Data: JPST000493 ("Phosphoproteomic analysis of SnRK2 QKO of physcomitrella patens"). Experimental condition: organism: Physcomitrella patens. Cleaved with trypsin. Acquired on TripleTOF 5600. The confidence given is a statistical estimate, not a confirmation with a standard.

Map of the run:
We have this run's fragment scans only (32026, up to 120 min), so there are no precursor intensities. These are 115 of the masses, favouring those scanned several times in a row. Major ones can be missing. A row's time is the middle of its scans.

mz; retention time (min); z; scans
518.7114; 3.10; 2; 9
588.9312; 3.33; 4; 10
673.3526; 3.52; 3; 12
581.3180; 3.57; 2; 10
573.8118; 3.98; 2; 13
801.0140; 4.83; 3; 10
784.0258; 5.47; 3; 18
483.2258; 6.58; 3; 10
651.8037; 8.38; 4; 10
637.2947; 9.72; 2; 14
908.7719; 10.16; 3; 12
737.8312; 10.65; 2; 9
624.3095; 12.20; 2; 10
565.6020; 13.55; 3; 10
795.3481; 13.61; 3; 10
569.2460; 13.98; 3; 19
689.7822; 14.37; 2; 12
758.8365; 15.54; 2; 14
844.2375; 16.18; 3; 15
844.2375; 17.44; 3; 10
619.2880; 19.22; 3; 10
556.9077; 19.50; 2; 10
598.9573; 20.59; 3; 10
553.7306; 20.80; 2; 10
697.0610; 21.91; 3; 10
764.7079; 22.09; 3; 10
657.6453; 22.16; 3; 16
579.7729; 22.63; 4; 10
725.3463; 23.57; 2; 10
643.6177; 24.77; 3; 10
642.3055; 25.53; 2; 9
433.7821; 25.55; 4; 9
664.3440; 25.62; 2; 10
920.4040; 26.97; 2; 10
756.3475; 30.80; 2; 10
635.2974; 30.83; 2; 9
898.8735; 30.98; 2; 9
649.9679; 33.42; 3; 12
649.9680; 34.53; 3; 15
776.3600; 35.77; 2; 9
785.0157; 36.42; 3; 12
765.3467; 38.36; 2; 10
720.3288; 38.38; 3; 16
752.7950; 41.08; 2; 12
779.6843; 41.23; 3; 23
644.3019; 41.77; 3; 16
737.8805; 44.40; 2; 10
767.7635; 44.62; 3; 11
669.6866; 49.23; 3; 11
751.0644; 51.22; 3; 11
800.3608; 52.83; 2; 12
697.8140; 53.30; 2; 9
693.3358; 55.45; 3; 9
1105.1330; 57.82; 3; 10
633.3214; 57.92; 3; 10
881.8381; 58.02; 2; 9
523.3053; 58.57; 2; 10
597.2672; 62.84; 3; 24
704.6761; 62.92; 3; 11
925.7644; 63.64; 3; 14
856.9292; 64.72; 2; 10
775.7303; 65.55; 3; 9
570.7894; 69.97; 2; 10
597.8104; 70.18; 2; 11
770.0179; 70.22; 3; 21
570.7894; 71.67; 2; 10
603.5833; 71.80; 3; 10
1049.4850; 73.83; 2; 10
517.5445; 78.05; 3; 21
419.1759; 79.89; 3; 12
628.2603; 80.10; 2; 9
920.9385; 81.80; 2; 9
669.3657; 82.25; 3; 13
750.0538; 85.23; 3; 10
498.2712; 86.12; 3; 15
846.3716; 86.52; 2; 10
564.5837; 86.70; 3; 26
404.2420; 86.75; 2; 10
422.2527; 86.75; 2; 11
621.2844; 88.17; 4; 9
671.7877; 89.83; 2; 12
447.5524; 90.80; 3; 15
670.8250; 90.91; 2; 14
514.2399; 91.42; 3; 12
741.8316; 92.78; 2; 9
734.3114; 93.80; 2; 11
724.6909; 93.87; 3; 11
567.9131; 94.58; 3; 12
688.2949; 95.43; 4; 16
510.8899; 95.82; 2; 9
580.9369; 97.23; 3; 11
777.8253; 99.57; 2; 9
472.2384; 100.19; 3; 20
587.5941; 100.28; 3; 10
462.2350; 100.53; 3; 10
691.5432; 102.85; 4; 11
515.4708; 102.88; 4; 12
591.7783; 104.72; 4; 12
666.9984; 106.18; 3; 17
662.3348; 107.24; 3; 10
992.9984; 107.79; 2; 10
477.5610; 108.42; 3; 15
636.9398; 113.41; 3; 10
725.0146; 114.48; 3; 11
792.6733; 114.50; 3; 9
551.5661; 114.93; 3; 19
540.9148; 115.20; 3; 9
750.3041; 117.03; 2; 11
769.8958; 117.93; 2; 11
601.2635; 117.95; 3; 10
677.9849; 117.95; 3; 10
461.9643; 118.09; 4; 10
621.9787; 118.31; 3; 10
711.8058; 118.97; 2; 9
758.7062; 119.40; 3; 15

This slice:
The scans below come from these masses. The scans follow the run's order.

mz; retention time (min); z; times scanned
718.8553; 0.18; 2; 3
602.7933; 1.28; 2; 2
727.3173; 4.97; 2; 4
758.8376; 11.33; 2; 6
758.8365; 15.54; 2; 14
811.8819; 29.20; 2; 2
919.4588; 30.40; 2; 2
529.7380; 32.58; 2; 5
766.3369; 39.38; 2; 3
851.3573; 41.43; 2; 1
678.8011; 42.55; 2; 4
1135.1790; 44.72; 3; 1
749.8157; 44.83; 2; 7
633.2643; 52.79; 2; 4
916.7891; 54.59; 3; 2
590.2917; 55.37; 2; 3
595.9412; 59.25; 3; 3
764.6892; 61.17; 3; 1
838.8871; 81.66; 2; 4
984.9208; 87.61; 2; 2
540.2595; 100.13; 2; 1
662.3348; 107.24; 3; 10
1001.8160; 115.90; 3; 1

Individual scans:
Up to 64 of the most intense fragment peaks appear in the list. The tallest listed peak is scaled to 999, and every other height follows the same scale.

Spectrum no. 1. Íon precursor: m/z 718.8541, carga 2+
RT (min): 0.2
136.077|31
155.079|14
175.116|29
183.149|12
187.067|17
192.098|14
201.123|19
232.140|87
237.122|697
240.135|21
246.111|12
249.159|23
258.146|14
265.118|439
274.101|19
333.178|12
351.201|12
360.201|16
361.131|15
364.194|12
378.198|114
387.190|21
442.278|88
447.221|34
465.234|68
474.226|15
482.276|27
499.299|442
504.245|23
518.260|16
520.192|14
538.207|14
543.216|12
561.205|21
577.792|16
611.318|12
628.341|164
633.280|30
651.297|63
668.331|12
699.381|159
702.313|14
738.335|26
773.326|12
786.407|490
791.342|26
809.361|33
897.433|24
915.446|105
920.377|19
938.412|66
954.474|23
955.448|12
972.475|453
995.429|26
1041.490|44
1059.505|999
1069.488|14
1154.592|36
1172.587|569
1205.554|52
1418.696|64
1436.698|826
Labelled peaks: 136.077 is imm Y; 155.079 is int GP; 175.116 is y1; 201.123 is int LS; 232.140 is y2; 237.122 is a2; 240.135 is int LSG-H2O; 258.146 is int LSG; 265.118 is b2; 274.101 is int SGE; 378.198 is b3; 387.190 is int LSGE; 442.278 is y4; 447.221 is b4-H2O; 465.234 is b4; 482.276 is y5-NH3; 499.299 is y5; 504.245 is b5-H2O; 577.792 is y12-H2O++; 611.318 is y6-NH3; 628.341 is y6; 633.280 is b6-H2O; 651.297 is b6; 668.331 is y13++; 699.381 is y7; 738.335 is b7; 786.407 is y8; 809.361 is b8; 897.433 is y9-H2O; 915.446 is y9; 938.412 is b9; 954.474 is y10-H2O; 955.448 is y10-NH3; 972.475 is y10; 995.429 is b10; 1041.490 is y11-H2O; 1059.505 is y11; 1154.592 is y12-H2O; 1172.587 is y12; 1205.554 is b12; 1436.698 is p
Best candidate: TYLSGESAEGPIGR
Estimated probability: 0.99

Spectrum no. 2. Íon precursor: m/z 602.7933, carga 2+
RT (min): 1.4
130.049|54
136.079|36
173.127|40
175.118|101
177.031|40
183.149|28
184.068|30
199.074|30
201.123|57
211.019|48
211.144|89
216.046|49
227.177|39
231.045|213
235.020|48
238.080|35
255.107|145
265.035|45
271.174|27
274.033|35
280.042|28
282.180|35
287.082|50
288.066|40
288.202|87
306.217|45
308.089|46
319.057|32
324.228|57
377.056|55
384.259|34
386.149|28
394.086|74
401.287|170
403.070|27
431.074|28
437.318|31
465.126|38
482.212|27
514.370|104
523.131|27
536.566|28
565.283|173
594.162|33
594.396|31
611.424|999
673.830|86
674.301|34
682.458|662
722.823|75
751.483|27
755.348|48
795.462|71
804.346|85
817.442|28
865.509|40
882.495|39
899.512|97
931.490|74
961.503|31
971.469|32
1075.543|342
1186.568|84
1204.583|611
Labelled peaks: 175.118 is y1; 271.174 is y2-NH3; 282.180 is int API; 288.202 is y2; 306.217 is y5++; 324.228 is int PII; 384.259 is y3-NH3; 401.287 is y3; 514.370 is y4; 523.131 is b2; 594.162 is b3; 594.396 is y5-NH3; 611.424 is y5; 682.458 is y6; 1204.583 is p
Best candidate: NC[+305.0682]APIILR
Estimated probability: 0.90

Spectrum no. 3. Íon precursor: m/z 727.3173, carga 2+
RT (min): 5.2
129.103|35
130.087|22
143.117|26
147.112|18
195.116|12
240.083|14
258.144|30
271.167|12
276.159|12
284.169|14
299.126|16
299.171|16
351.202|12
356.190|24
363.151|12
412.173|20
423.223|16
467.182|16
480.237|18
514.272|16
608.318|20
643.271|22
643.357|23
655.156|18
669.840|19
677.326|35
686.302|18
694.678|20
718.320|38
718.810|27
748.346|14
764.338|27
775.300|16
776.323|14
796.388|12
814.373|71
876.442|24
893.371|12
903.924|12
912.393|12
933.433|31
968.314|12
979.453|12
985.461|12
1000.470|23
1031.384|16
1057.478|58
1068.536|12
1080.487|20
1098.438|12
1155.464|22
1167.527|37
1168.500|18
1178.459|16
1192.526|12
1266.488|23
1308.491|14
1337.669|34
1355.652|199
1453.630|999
Labelled peaks: 129.103 is y1-H2O; 130.087 is y1-NH3; 143.117 is a2; 147.112 is y1; 258.144 is y2-H2O; 276.159 is y2; 299.171 is b3; 356.190 is b4; 423.223 is y3; 480.237 is y4; 677.326 is y6-H3PO4; 718.320 is p-H2O++; 718.810 is p-NH3++; 748.346 is b7-H3PO4; 775.300 is y6; 814.373 is y7-H3PO4; 933.433 is b9-H3PO4; 1000.470 is y8-H3PO4; 1057.478 is y9-H3PO4; 1080.487 is b10-H3PO4; 1098.438 is y8; 1155.464 is y9; 1178.459 is b10; 1266.488 is y10-NH3; 1453.630 is p
Best candidate: GLQGWHS[+79.9663]QGFEK
Estimated probability: 0.99

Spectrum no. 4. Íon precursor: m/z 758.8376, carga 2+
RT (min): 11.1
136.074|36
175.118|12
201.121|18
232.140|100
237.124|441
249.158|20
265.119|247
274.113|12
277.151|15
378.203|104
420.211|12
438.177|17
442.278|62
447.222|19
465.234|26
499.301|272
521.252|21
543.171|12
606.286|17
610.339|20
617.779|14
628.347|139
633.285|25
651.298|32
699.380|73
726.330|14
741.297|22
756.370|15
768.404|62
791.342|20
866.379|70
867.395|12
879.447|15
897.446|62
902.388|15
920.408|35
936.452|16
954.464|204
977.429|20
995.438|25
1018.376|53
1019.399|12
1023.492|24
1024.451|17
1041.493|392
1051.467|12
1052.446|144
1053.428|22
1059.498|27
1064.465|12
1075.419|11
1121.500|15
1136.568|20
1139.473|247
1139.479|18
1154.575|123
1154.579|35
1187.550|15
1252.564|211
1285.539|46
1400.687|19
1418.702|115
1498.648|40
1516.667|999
Relative to scan 1, this peptide measures about 79.97 Da heavier. Recurring here: that scan's b4, b6, y1, y2, y4, y5, y6 and y7. Moved by the same mass: that scan's b9 to 1018.376, b12 to 1285.539, y8 to 866.379, y10 to 1052.446, y11 to 1139.473.
Labelled peaks: 136.074 is imm Y; 175.118 is y1; 232.140 is y2; 237.124 is a2; 265.119 is b2; 378.203 is b3; 442.278 is y4; 447.222 is b4-H2O; 465.234 is b4; 499.301 is y5; 521.252 is y11-H3PO4++; 610.339 is y6-H2O; 617.779 is y12-H2O++; 628.347 is y6; 633.285 is b6-H2O; 651.298 is b6; 699.380 is y7; 768.404 is y8-H3PO4; 866.379 is y8; 897.446 is y9-H3PO4; 920.408 is b9-H3PO4; 954.464 is y10-H3PO4; 977.429 is b10-H3PO4; 995.438 is y9; 1018.376 is b9; 1041.493 is y11-H3PO4; 1052.446 is y10; 1139.473 is y11; 1154.579 is y12-H3PO4; 1187.550 is b12-H3PO4; 1252.564 is y12; 1285.539 is b12; 1516.667 is p
Best candidate: TYLSGES[+79.9663]AEGPIGR
Estimated probability: 0.99

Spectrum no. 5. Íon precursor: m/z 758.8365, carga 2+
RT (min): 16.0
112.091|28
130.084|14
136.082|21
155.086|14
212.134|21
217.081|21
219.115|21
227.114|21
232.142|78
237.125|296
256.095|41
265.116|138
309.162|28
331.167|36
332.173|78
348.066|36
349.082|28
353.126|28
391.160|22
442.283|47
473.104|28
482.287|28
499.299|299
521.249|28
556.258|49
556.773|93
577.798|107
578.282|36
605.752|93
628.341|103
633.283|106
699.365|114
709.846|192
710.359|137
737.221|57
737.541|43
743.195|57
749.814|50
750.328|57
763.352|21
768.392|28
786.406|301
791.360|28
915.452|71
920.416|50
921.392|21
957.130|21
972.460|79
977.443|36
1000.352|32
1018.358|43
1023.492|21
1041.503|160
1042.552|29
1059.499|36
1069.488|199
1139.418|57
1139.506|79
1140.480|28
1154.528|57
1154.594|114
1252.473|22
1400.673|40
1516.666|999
Same precursor as scan 4, but 5 min later. A modification may sit on another residue here, which would move the fragments between the two sites. Recurring here: that scan's b2, b9, y2, y4, y5, y6 and y7.
Labelled peaks: 217.081 is int ES; 232.142 is y2; 237.125 is a2; 265.116 is b2; 442.283 is y4; 499.299 is y5; 521.249 is y11-H3PO4++; 577.798 is y12-H3PO4++; 628.341 is y6; 633.283 is b6-H3PO4; 699.365 is y7; 709.846 is p-H3PO4++; 750.328 is p-NH3++; 768.392 is y8-H2O; 786.406 is y8; 791.360 is b8-H3PO4; 915.452 is y9; 920.416 is b9-H3PO4; 972.460 is y10; 1000.352 is b9-H2O; 1018.358 is b9; 1041.503 is y11-H3PO4; 1154.594 is y12-H3PO4; 1516.666 is p
Best candidate: TYLS[+79.9663]GESAEGPIGR
Estimated probability: 0.99

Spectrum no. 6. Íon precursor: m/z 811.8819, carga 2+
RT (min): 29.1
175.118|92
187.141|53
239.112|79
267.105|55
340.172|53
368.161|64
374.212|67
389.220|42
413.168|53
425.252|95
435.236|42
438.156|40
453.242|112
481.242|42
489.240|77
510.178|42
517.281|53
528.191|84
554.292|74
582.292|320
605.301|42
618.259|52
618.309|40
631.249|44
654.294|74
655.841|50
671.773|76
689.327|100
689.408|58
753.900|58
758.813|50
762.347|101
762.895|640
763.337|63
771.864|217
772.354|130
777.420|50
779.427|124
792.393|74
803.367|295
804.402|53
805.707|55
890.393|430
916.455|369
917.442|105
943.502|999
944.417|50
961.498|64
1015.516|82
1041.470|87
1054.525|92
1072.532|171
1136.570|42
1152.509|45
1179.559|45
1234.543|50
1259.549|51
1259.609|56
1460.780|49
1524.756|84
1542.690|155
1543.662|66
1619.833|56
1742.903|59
Labelled peaks: 175.118 is y1; 187.141 is a2; 239.112 is int TH; 267.105 is int HE; 340.172 is b6++; 435.236 is b4-H2O; 453.242 is b4; 605.301 is y10-H3PO4++; 654.294 is y10++; 762.895 is p-H3PO4++; 777.420 is y6; 803.367 is p-NH3++; 943.502 is y8-H3PO4; 944.417 is y7; 1041.470 is y8; 1072.532 is y9-H3PO4; 1136.570 is b10-H3PO4; 1152.509 is y9-H2O; 1234.543 is b10
Best candidate: TLTHEPS[+79.9663]FIQVDR
Estimated probability: 0.99

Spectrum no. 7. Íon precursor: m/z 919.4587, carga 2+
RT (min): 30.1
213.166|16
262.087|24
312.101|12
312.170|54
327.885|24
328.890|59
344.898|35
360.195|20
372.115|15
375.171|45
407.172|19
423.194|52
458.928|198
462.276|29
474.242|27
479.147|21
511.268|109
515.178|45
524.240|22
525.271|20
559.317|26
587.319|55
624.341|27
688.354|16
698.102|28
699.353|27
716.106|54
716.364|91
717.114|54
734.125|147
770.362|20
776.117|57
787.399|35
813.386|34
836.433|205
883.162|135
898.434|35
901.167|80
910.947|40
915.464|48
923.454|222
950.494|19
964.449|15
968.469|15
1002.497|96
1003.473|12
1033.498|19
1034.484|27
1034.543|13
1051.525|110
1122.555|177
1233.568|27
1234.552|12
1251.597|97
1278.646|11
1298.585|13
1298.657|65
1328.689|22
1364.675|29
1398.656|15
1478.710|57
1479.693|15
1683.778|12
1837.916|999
Labelled peaks: 587.319 is b5; 716.364 is b6; 770.362 is b7-NH3; 787.399 is b7; 836.433 is y7; 898.434 is b8-NH3; 910.947 is p-NH3++; 915.464 is b8; 923.454 is y8; 1002.497 is b9; 1033.498 is y9-H2O; 1034.484 is y9-NH3; 1051.525 is y9; 1122.555 is y10; 1233.568 is y11-H2O; 1234.552 is y11-NH3; 1251.597 is y11; 1278.646 is b11; 1328.689 is b12-CH4SO; 1837.916 is p
Best candidate: M[+15.9949]VVLQEAQSYLNEAAR
Estimated probability: 0.45
Also possible: M[+15.9949]VVLQAEQSYLNEAAR (prob. 0.25)

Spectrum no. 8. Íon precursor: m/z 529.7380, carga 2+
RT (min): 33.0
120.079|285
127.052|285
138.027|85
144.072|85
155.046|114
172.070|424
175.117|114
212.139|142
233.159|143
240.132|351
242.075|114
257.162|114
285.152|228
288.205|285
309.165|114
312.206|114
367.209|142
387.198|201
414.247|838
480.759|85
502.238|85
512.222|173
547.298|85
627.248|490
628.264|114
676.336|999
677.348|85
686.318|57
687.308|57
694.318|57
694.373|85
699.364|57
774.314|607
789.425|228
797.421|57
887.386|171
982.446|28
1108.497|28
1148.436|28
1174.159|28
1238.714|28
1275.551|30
Labelled peaks: 120.079 is imm F; 155.046 is b2-NH3; 172.070 is b2; 175.117 is y1; 257.162 is a3; 285.152 is b3; 288.205 is y2; 414.247 is y4-H3PO4; 512.222 is y4; 627.248 is y5; 676.336 is y6-H3PO4; 774.314 is y6; 789.425 is y7-H3PO4; 887.386 is y7
Best candidate: GNLFDGS[+79.9663]IR
Estimated probability: 0.99

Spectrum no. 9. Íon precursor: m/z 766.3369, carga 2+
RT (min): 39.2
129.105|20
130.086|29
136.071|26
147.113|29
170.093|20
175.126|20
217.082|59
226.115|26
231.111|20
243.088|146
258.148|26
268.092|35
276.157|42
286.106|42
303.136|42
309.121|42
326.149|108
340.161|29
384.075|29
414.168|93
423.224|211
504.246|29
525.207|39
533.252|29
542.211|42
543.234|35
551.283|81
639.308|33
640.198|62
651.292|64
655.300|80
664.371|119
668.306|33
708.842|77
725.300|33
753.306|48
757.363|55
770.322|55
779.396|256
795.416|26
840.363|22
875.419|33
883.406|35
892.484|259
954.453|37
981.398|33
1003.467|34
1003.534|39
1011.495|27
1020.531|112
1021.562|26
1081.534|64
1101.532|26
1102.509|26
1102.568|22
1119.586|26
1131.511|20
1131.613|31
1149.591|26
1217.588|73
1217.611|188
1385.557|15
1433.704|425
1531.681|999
Labelled peaks: 130.086 is y1-NH3; 147.113 is y1; 217.082 is b2; 258.148 is y2-H2O; 276.157 is y2; 286.106 is b3-H3PO4; 384.075 is b3; 414.168 is b4-H3PO4; 423.224 is y3; 504.246 is int DLQF; 542.211 is b5-H3PO4; 551.283 is y4; 640.198 is b5; 655.300 is b6-H3PO4; 664.371 is y5; 770.322 is b7-H3PO4; 779.396 is y6; 883.406 is b8-H3PO4; 892.484 is y7; 981.398 is b8; 1020.531 is y8; 1217.611 is y10-H3PO4; 1385.557 is b11
Best candidate: SES[+79.9663]QQLDLQFEK
Estimated probability: 0.99

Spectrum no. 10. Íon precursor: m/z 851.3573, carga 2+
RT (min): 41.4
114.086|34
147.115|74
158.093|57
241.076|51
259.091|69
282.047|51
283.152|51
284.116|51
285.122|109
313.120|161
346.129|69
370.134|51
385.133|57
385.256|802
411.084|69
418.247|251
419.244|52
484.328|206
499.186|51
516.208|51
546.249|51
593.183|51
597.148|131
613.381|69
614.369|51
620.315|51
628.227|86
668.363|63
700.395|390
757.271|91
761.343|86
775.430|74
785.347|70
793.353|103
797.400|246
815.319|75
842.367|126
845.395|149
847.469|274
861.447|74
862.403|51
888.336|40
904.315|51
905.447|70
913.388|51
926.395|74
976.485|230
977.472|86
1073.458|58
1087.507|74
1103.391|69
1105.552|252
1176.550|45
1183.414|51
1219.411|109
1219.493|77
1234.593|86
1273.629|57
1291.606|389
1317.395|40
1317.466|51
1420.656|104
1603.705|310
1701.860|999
Labelled peaks: 158.093 is y1-NH3; 259.091 is int EE; 282.047 is b2; 313.120 is b3-H3PO4; 370.134 is b4-H3PO4; 385.256 is y3; 411.084 is b3; 484.328 is y4; 499.186 is b5-H3PO4; 597.148 is b5; 628.227 is b6-H3PO4; 700.395 is y6; 757.271 is b7-H3PO4; 847.469 is y7; 904.315 is b8-H3PO4; 1105.552 is y9; 1219.493 is b11-H3PO4; 1234.593 is y10; 1273.629 is y11-H2O; 1291.606 is y11; 1317.466 is b11; 1420.656 is y12
Best candidate: NS[+79.9663]EGEEEFSEVPIR
Estimated probability: 0.99

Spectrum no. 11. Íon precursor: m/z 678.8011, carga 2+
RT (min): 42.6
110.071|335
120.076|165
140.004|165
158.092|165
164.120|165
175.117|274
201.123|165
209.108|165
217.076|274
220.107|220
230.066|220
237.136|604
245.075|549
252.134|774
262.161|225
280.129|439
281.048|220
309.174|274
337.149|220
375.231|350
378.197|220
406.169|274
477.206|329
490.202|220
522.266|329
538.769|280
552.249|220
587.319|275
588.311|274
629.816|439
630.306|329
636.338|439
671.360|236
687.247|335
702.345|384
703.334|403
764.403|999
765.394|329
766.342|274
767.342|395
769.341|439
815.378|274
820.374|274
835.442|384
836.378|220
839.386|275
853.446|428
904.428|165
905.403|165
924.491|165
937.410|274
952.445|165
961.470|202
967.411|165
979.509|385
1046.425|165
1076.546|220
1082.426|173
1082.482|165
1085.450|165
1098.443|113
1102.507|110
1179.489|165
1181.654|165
Labelled peaks: 158.092 is y1-NH3; 175.117 is y1; 280.129 is b3-H3PO4; 281.048 is b2; 337.149 is b4-H3PO4; 538.769 is y12++; 552.249 is b7-H3PO4; 629.816 is p-H3PO4++; 636.338 is y6; 764.403 is y8; 767.342 is b10-H3PO4; 835.442 is y9; 961.470 is y11-H2O; 979.509 is y11; 1076.546 is y12
Best candidate: [+42.0106]-AS[+79.9663]PGSAGASGLGFR
Estimated probability: 0.99

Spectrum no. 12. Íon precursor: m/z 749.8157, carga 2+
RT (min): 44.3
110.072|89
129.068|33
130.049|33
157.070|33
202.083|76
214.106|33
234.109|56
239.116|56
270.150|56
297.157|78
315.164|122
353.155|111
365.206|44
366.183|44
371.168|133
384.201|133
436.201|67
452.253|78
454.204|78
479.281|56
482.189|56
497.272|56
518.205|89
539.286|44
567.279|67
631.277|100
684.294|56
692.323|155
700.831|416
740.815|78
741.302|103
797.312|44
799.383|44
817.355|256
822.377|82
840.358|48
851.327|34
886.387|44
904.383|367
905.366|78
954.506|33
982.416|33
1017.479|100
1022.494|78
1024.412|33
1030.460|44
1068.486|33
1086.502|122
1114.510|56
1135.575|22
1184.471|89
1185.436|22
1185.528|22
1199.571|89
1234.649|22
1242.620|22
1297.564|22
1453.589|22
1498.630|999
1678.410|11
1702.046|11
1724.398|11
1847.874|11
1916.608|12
Labelled peaks: 110.072 is imm H; 202.083 is b2; 234.109 is y2; 239.116 is int HT; 297.157 is b3-H2O; 315.164 is b3; 353.155 is y3-H2O; 371.168 is y3; 454.204 is y4-CH4SO; 497.272 is b5-H3PO4; 518.205 is y4; 700.831 is p-H3PO4++; 740.815 is p-H2O++; 741.302 is p-NH3++; 797.312 is b7; 817.355 is y7; 851.327 is b8-NH3; 886.387 is y8-H2O; 904.383 is y8; 1017.479 is y9; 1086.502 is y10-H3PO4; 1184.471 is y10; 1199.571 is y11-H3PO4; 1297.564 is y11; 1498.630 is p
Best candidate: NSLS[+79.9663]LSDALM[+15.9949]HTN
Estimated probability: 0.99

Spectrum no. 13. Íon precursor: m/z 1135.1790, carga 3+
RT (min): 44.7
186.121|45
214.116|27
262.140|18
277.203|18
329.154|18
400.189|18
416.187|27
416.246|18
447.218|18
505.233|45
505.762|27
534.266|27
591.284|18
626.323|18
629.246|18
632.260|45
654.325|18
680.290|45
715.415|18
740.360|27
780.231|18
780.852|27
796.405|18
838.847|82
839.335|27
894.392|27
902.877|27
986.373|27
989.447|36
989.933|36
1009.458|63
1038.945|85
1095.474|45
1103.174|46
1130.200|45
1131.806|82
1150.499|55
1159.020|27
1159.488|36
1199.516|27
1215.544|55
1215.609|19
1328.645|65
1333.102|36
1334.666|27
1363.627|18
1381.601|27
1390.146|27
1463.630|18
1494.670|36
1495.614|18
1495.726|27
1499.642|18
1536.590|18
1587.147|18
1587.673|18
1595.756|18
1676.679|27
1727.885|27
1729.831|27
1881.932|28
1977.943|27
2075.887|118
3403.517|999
Labelled peaks: 186.121 is a2; 214.116 is b2; 534.266 is y5; 591.284 is y6; 626.323 is b6; 632.260 is y12++; 740.360 is b7; 838.847 is y17++; 902.877 is y18++; 989.447 is y21-H3PO4++; 989.933 is y20++; 1150.499 is y23-NH3++; 1159.020 is y23++; 1215.544 is b11; 1328.645 is b12; 1494.670 is y29++; 1495.726 is b14-NH3; 1676.679 is y17; 2075.887 is y21; 3403.517 is p
Best candidate: NVDSPLNSM[+15.9949]IQLPSSQPTSGASS[+79.9663]PPSHGSGQSR
Estimated probability: 0.50
Also possible: NVDSPLNSM[+15.9949]IQLPSSQPTSGASSPPS[+79.9663]HGSGQSR (prob. 0.20); NVDSPLNSM[+15.9949]IQLPSSQPTSGAS[+79.9663]SPPSHGSGQSR (prob. 0.15)

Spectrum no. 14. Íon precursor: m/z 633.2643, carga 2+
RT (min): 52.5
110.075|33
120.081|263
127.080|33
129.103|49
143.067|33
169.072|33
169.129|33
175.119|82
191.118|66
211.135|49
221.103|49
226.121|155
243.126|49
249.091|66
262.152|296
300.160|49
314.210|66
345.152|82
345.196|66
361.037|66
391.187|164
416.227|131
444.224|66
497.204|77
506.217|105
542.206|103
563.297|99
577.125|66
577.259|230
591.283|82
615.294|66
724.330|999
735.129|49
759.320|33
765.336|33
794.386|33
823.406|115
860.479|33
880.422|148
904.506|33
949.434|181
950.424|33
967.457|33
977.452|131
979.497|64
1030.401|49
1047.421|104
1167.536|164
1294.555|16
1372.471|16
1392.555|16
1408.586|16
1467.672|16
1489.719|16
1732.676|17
Labelled peaks: 120.081 is imm F; 175.119 is y1; 191.118 is a2; 262.152 is y2; 345.152 is b4-H3PO4; 391.187 is y3; 444.224 is b5-H3PO4; 506.217 is y4; 542.206 is b5; 577.259 is y5; 591.283 is b6-H3PO4; 724.330 is y6; 823.406 is y7; 880.422 is y8; 949.434 is y9-H3PO4; 1030.401 is y9-NH3; 1047.421 is y9
Best candidate: AFS[+79.9663]GVFADESR
Estimated probability: 0.99

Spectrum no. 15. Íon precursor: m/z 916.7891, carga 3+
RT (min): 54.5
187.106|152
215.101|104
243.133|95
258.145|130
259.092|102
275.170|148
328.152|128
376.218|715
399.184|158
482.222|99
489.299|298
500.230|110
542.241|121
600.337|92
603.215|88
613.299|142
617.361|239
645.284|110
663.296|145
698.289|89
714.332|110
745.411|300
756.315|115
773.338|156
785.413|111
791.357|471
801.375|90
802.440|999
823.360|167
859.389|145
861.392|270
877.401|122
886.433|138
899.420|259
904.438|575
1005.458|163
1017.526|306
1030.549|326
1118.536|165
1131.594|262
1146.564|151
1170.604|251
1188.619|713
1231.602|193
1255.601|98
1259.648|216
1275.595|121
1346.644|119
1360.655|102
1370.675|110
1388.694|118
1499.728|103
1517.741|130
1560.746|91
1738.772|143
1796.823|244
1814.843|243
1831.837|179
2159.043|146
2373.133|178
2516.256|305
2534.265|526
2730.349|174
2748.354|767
Labelled peaks: 187.106 is a2; 215.101 is b2; 243.133 is int LE; 258.145 is y2-NH3; 259.092 is int EE; 275.170 is y2; 328.152 is int PTE; 376.218 is y3; 399.184 is int PTEA; 489.299 is y4; 500.230 is int PTEAT; 542.241 is b5; 600.337 is y5-NH3; 617.361 is y5; 663.296 is int PTEATY; 714.332 is b7; 745.411 is y6; 785.413 is y7-NH3; 802.440 is y7; 859.389 is b8-H2O; 877.401 is b8; 1005.458 is b9; 1030.549 is y9; 1118.536 is b10; 1131.594 is y10; 1170.604 is y11-H2O; 1188.619 is y11; 1231.602 is b11; 1259.648 is y12; 1360.655 is b12; 1370.675 is y13-H2O; 1388.694 is y13; 1499.728 is y14-H2O; 1517.741 is y14; 1560.746 is b14; 2373.133 is b22; 2516.256 is y23-H2O; 2534.265 is y23; 2748.354 is p
Best candidate: DVPTEATYQLLEEAGTDLGQQLTQK
Estimated probability: 0.99

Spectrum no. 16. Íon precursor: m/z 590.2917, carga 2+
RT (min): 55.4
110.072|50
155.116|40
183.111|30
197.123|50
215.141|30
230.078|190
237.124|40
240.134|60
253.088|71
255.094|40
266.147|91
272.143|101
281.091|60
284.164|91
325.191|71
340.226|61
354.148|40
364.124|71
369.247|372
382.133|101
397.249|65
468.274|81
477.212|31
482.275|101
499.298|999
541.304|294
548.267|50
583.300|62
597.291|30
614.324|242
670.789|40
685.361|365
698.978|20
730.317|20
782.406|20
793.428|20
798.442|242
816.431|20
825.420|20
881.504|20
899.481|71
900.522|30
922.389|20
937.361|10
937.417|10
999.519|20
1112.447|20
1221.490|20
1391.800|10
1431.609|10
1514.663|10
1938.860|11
Labelled peaks: 183.111 is b2-H3PO4; 281.091 is b2; 284.164 is b3-H3PO4; 354.148 is a3; 364.124 is b3-H2O; 382.133 is b3; 397.249 is b4-H3PO4; 468.274 is b5-H3PO4; 477.212 is b4-H2O; 482.275 is y4-NH3; 499.298 is y4; 541.304 is p-H3PO4++; 583.300 is b6-H3PO4; 597.291 is y5-NH3; 614.324 is y5; 685.361 is y6; 798.442 is y7; 899.481 is y8
Best candidate: S[+79.9663]LTLADPLNR
Estimated probability: 0.99

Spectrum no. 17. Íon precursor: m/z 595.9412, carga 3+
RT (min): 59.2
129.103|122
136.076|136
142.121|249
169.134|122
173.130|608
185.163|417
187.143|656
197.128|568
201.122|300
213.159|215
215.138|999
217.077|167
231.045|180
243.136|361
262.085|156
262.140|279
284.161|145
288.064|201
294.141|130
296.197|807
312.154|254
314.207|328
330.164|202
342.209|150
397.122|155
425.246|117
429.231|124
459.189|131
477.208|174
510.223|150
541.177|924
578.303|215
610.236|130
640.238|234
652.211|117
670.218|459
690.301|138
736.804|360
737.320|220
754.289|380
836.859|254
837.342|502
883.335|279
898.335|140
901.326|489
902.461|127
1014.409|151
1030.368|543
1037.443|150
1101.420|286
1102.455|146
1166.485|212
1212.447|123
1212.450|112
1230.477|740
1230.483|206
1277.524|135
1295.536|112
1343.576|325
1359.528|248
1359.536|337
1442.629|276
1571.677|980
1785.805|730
Labelled peaks: 129.103 is y1-H2O; 187.143 is a2; 197.128 is b2-H2O; 215.138 is b2; 262.140 is y2; 296.197 is b3-H2O; 312.154 is int IES-H2O; 314.207 is b3; 330.164 is int IES; 652.211 is y3-H2O; 670.218 is y3; 736.804 is y10++; 836.859 is y12++; 883.335 is y5; 1030.368 is y6; 1166.485 is y8-CH4SO; 1212.450 is y8-H2O; 1230.477 is y8; 1359.528 is y9; 1571.677 is y11; 1785.805 is p
Best candidate: ITVIESLM[+15.9949]NVC[+305.0682]DK
Estimated probability: 0.90

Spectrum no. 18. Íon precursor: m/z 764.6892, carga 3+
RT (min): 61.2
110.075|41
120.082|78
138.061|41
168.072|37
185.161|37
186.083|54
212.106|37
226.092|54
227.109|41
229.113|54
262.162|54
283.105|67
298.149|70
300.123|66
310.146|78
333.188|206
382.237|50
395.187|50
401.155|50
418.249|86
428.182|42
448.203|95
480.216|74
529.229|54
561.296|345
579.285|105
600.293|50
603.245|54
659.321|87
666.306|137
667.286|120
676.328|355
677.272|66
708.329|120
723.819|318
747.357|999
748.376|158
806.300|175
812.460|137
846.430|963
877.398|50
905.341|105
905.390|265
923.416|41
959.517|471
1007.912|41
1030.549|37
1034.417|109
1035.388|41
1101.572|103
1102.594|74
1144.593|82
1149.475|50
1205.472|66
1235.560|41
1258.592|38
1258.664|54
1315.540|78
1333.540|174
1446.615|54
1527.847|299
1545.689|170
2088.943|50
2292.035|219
Labelled peaks: 310.146 is b3; 333.188 is y3; 480.216 is b5-H3PO4; 561.296 is y5; 579.285 is b6-H3PO4; 603.245 is b11++; 667.286 is b12++; 676.328 is y6; 677.272 is b6; 708.329 is b7-H3PO4; 723.819 is b13++; 747.357 is y7; 806.300 is b7; 846.430 is y8; 905.390 is b8; 959.517 is y9; 1034.417 is b9; 1144.593 is y11; 1205.472 is b11; 1235.560 is b12-H3PO4; 1315.540 is b12-H2O; 1333.540 is b12; 1446.615 is b13; 1545.689 is b14; 2292.035 is p
Best candidate: HATTS[+79.9663]VEVENGQLVADLDASR
Estimated probability: 0.50
Also possible: HATT[+79.9663]SVEVENGQLVADLDASR (prob. 0.45); HAT[+79.9663]TSVEVENGQLVADLDASR (prob. 0.05)

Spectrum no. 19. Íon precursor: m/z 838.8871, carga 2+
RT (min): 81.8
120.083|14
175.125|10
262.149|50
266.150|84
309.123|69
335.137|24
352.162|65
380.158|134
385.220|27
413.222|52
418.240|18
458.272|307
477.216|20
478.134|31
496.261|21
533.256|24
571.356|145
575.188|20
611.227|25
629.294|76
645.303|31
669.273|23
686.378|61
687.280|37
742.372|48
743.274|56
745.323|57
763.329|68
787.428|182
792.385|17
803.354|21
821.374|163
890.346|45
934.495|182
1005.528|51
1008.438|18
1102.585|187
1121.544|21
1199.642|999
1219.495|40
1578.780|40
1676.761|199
Labelled peaks: 120.083 is imm F; 262.149 is y2; 266.150 is int APP; 309.123 is b3-H3PO4; 380.158 is b4-H3PO4; 385.220 is y7-H2O++; 458.272 is y4; 477.216 is b5-H3PO4; 478.134 is b4; 571.356 is y5; 575.188 is b5; 629.294 is int PPAFTD; 645.303 is b7-H3PO4; 686.378 is y6; 743.274 is b7; 787.428 is y7; 890.346 is b8; 934.495 is y8; 1005.528 is y9; 1008.438 is b10-H3PO4; 1102.585 is y10; 1121.544 is b11-H3PO4; 1199.642 is y11; 1219.495 is b11; 1676.761 is p
Best candidate: [-17.0265]-QQS[+79.9663]APPAFTDLPVSR
Estimated probability: 0.99

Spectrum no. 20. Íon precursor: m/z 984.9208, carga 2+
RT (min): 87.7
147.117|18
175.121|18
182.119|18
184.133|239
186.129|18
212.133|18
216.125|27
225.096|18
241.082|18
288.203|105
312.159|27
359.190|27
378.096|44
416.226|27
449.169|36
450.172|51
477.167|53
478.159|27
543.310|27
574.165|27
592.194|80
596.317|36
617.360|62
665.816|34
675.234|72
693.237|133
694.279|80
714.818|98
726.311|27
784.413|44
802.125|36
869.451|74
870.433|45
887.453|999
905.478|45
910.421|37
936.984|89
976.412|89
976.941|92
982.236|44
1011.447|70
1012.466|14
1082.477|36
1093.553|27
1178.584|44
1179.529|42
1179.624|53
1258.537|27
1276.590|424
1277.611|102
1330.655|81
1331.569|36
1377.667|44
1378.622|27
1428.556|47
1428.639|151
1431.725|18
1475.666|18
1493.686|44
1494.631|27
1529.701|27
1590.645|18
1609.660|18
Labelled peaks: 378.096 is b3; 449.169 is a4; 477.167 is b4; 592.194 is b5; 675.234 is b6-H2O; 693.237 is b6; 910.421 is y8; 976.412 is p-NH3++; 1011.447 is y9; 1082.477 is y10; 1179.529 is y11; 1276.590 is y12; 1377.667 is y13; 1475.666 is y14-NH3
Best candidate: DM[+15.9949]DVDTPPATGQS[+79.9663]PVSQK
Estimated probability: 0.45
Also possible: DM[+15.9949]DVDTPPATGQSPVS[+79.9663]QK (prob. 0.40)

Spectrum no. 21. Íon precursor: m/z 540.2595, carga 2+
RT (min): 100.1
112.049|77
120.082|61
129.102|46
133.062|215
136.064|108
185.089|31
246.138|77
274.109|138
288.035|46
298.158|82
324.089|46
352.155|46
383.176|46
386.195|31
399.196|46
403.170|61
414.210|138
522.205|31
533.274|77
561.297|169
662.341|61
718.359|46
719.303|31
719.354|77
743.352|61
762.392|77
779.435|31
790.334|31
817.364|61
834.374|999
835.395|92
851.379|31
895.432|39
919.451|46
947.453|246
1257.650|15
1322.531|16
Labelled peaks: 120.082 is imm F; 133.062 is y1; 414.210 is b4; 719.354 is b7; 817.364 is b8-NH3; 834.374 is b8; 947.453 is b9
Best candidate: RGEAFTGDLN
Estimated probability: 0.60

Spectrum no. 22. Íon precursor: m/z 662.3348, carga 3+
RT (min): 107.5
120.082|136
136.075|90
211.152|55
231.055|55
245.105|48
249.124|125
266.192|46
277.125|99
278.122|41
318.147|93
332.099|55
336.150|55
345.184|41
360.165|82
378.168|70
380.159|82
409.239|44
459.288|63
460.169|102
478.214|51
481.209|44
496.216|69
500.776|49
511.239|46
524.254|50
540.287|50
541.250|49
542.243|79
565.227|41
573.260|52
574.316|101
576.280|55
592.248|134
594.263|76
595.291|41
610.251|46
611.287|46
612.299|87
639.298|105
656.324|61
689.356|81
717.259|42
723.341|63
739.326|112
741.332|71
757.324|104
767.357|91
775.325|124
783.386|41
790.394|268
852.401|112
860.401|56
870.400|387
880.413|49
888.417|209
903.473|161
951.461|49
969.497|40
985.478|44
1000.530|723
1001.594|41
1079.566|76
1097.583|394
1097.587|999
Labelled peaks: 120.082 is imm F; 136.075 is imm Y; 249.124 is a2; 345.184 is y6++; 378.168 is b3; 459.288 is y4; 460.169 is int TDDQ; 500.776 is y9++; 540.287 is y10-H2O++; 542.243 is int PLTDD; 574.316 is y5; 594.263 is b5-H2O; 639.298 is int PPLTDD; 656.324 is p-H2O+++; 689.356 is y6; 757.324 is b6-H2O; 775.325 is b6; 790.394 is y7; 870.400 is b7-H2O; 888.417 is b7; 903.473 is y8; 985.478 is b8; 1000.530 is y9; 1079.566 is y10-H2O; 1097.583 is y10
Best candidate: FETFSYLPPLTDDQIAK
Estimated probability: 0.98

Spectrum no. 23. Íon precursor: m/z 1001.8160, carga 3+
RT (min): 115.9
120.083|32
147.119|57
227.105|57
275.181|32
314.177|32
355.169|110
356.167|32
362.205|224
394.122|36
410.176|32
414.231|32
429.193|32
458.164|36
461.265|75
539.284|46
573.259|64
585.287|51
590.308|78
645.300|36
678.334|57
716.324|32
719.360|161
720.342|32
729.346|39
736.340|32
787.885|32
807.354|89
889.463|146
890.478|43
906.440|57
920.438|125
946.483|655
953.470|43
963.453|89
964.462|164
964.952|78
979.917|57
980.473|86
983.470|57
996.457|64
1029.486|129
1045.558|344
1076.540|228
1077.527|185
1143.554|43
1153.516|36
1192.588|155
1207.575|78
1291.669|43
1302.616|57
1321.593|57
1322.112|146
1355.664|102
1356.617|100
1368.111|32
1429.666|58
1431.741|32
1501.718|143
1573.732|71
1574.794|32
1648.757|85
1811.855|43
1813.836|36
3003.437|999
Labelled peaks: 120.083 is imm F; 227.105 is int PE; 362.205 is y3; 410.176 is int YM[+15.9949]V; 461.265 is y4; 590.308 is y5; 678.334 is y12++; 719.360 is y6; 889.463 is y8; 906.440 is b16++; 946.483 is y9; 963.453 is b9; 964.462 is y17++; 1029.486 is b18++; 1045.558 is y10; 1076.540 is b10; 1192.588 is y11; 1207.575 is b22++; 1302.616 is b12; 1355.664 is y12; 1356.617 is b25-NH3++; 1501.718 is b14; 1573.732 is y14; 1648.757 is b15; 1811.855 is b16; 1813.836 is y16-NH3; 3003.437 is p
Best candidate: GVLDGKYDDLPEQAFYM[+15.9949]VGGIEEVSQK
Estimated probability: 0.99

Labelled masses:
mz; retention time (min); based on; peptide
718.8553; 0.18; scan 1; TYLSGESAEGPIGR
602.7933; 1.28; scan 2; NC[+305.0682]APIILR
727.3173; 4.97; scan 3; GLQGWHS[+79.9663]QGFEK
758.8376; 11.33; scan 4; TYLSGES[+79.9663]AEGPIGR
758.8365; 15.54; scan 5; TYLS[+79.9663]GESAEGPIGR
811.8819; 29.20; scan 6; TLTHEPS[+79.9663]FIQVDR
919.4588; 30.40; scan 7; M[+15.9949]VVLQEAQSYLNEAAR (only a guess)
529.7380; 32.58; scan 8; GNLFDGS[+79.9663]IR
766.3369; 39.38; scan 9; SES[+79.9663]QQLDLQFEK
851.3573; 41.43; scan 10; NS[+79.9663]EGEEEFSEVPIR
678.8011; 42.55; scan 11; [+42.0106]-AS[+79.9663]PGSAGASGLGFR
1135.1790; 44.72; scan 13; NVDSPLNSM[+15.9949]IQLPSSQPTSGASS[+79.9663]PPSHGSGQSR (site uncertain)
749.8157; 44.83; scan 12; NSLS[+79.9663]LSDALM[+15.9949]HTN
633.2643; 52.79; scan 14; AFS[+79.9663]GVFADESR
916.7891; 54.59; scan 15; DVPTEATYQLLEEAGTDLGQQLTQK
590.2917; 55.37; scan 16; S[+79.9663]LTLADPLNR
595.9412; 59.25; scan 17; ITVIESLM[+15.9949]NVC[+305.0682]DK
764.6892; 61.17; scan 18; HATTS[+79.9663]VEVENGQLVADLDASR (site uncertain)
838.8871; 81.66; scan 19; [-17.0265]-QQS[+79.9663]APPAFTDLPVSR
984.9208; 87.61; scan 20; DM[+15.9949]DVDTPPATGQS[+79.9663]PVSQK (site uncertain)
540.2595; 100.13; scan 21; RGEAFTGDLN (uncertain)
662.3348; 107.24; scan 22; FETFSYLPPLTDDQIAK
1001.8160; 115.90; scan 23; GVLDGKYDDLPEQAFYM[+15.9949]VGGIEEVSQK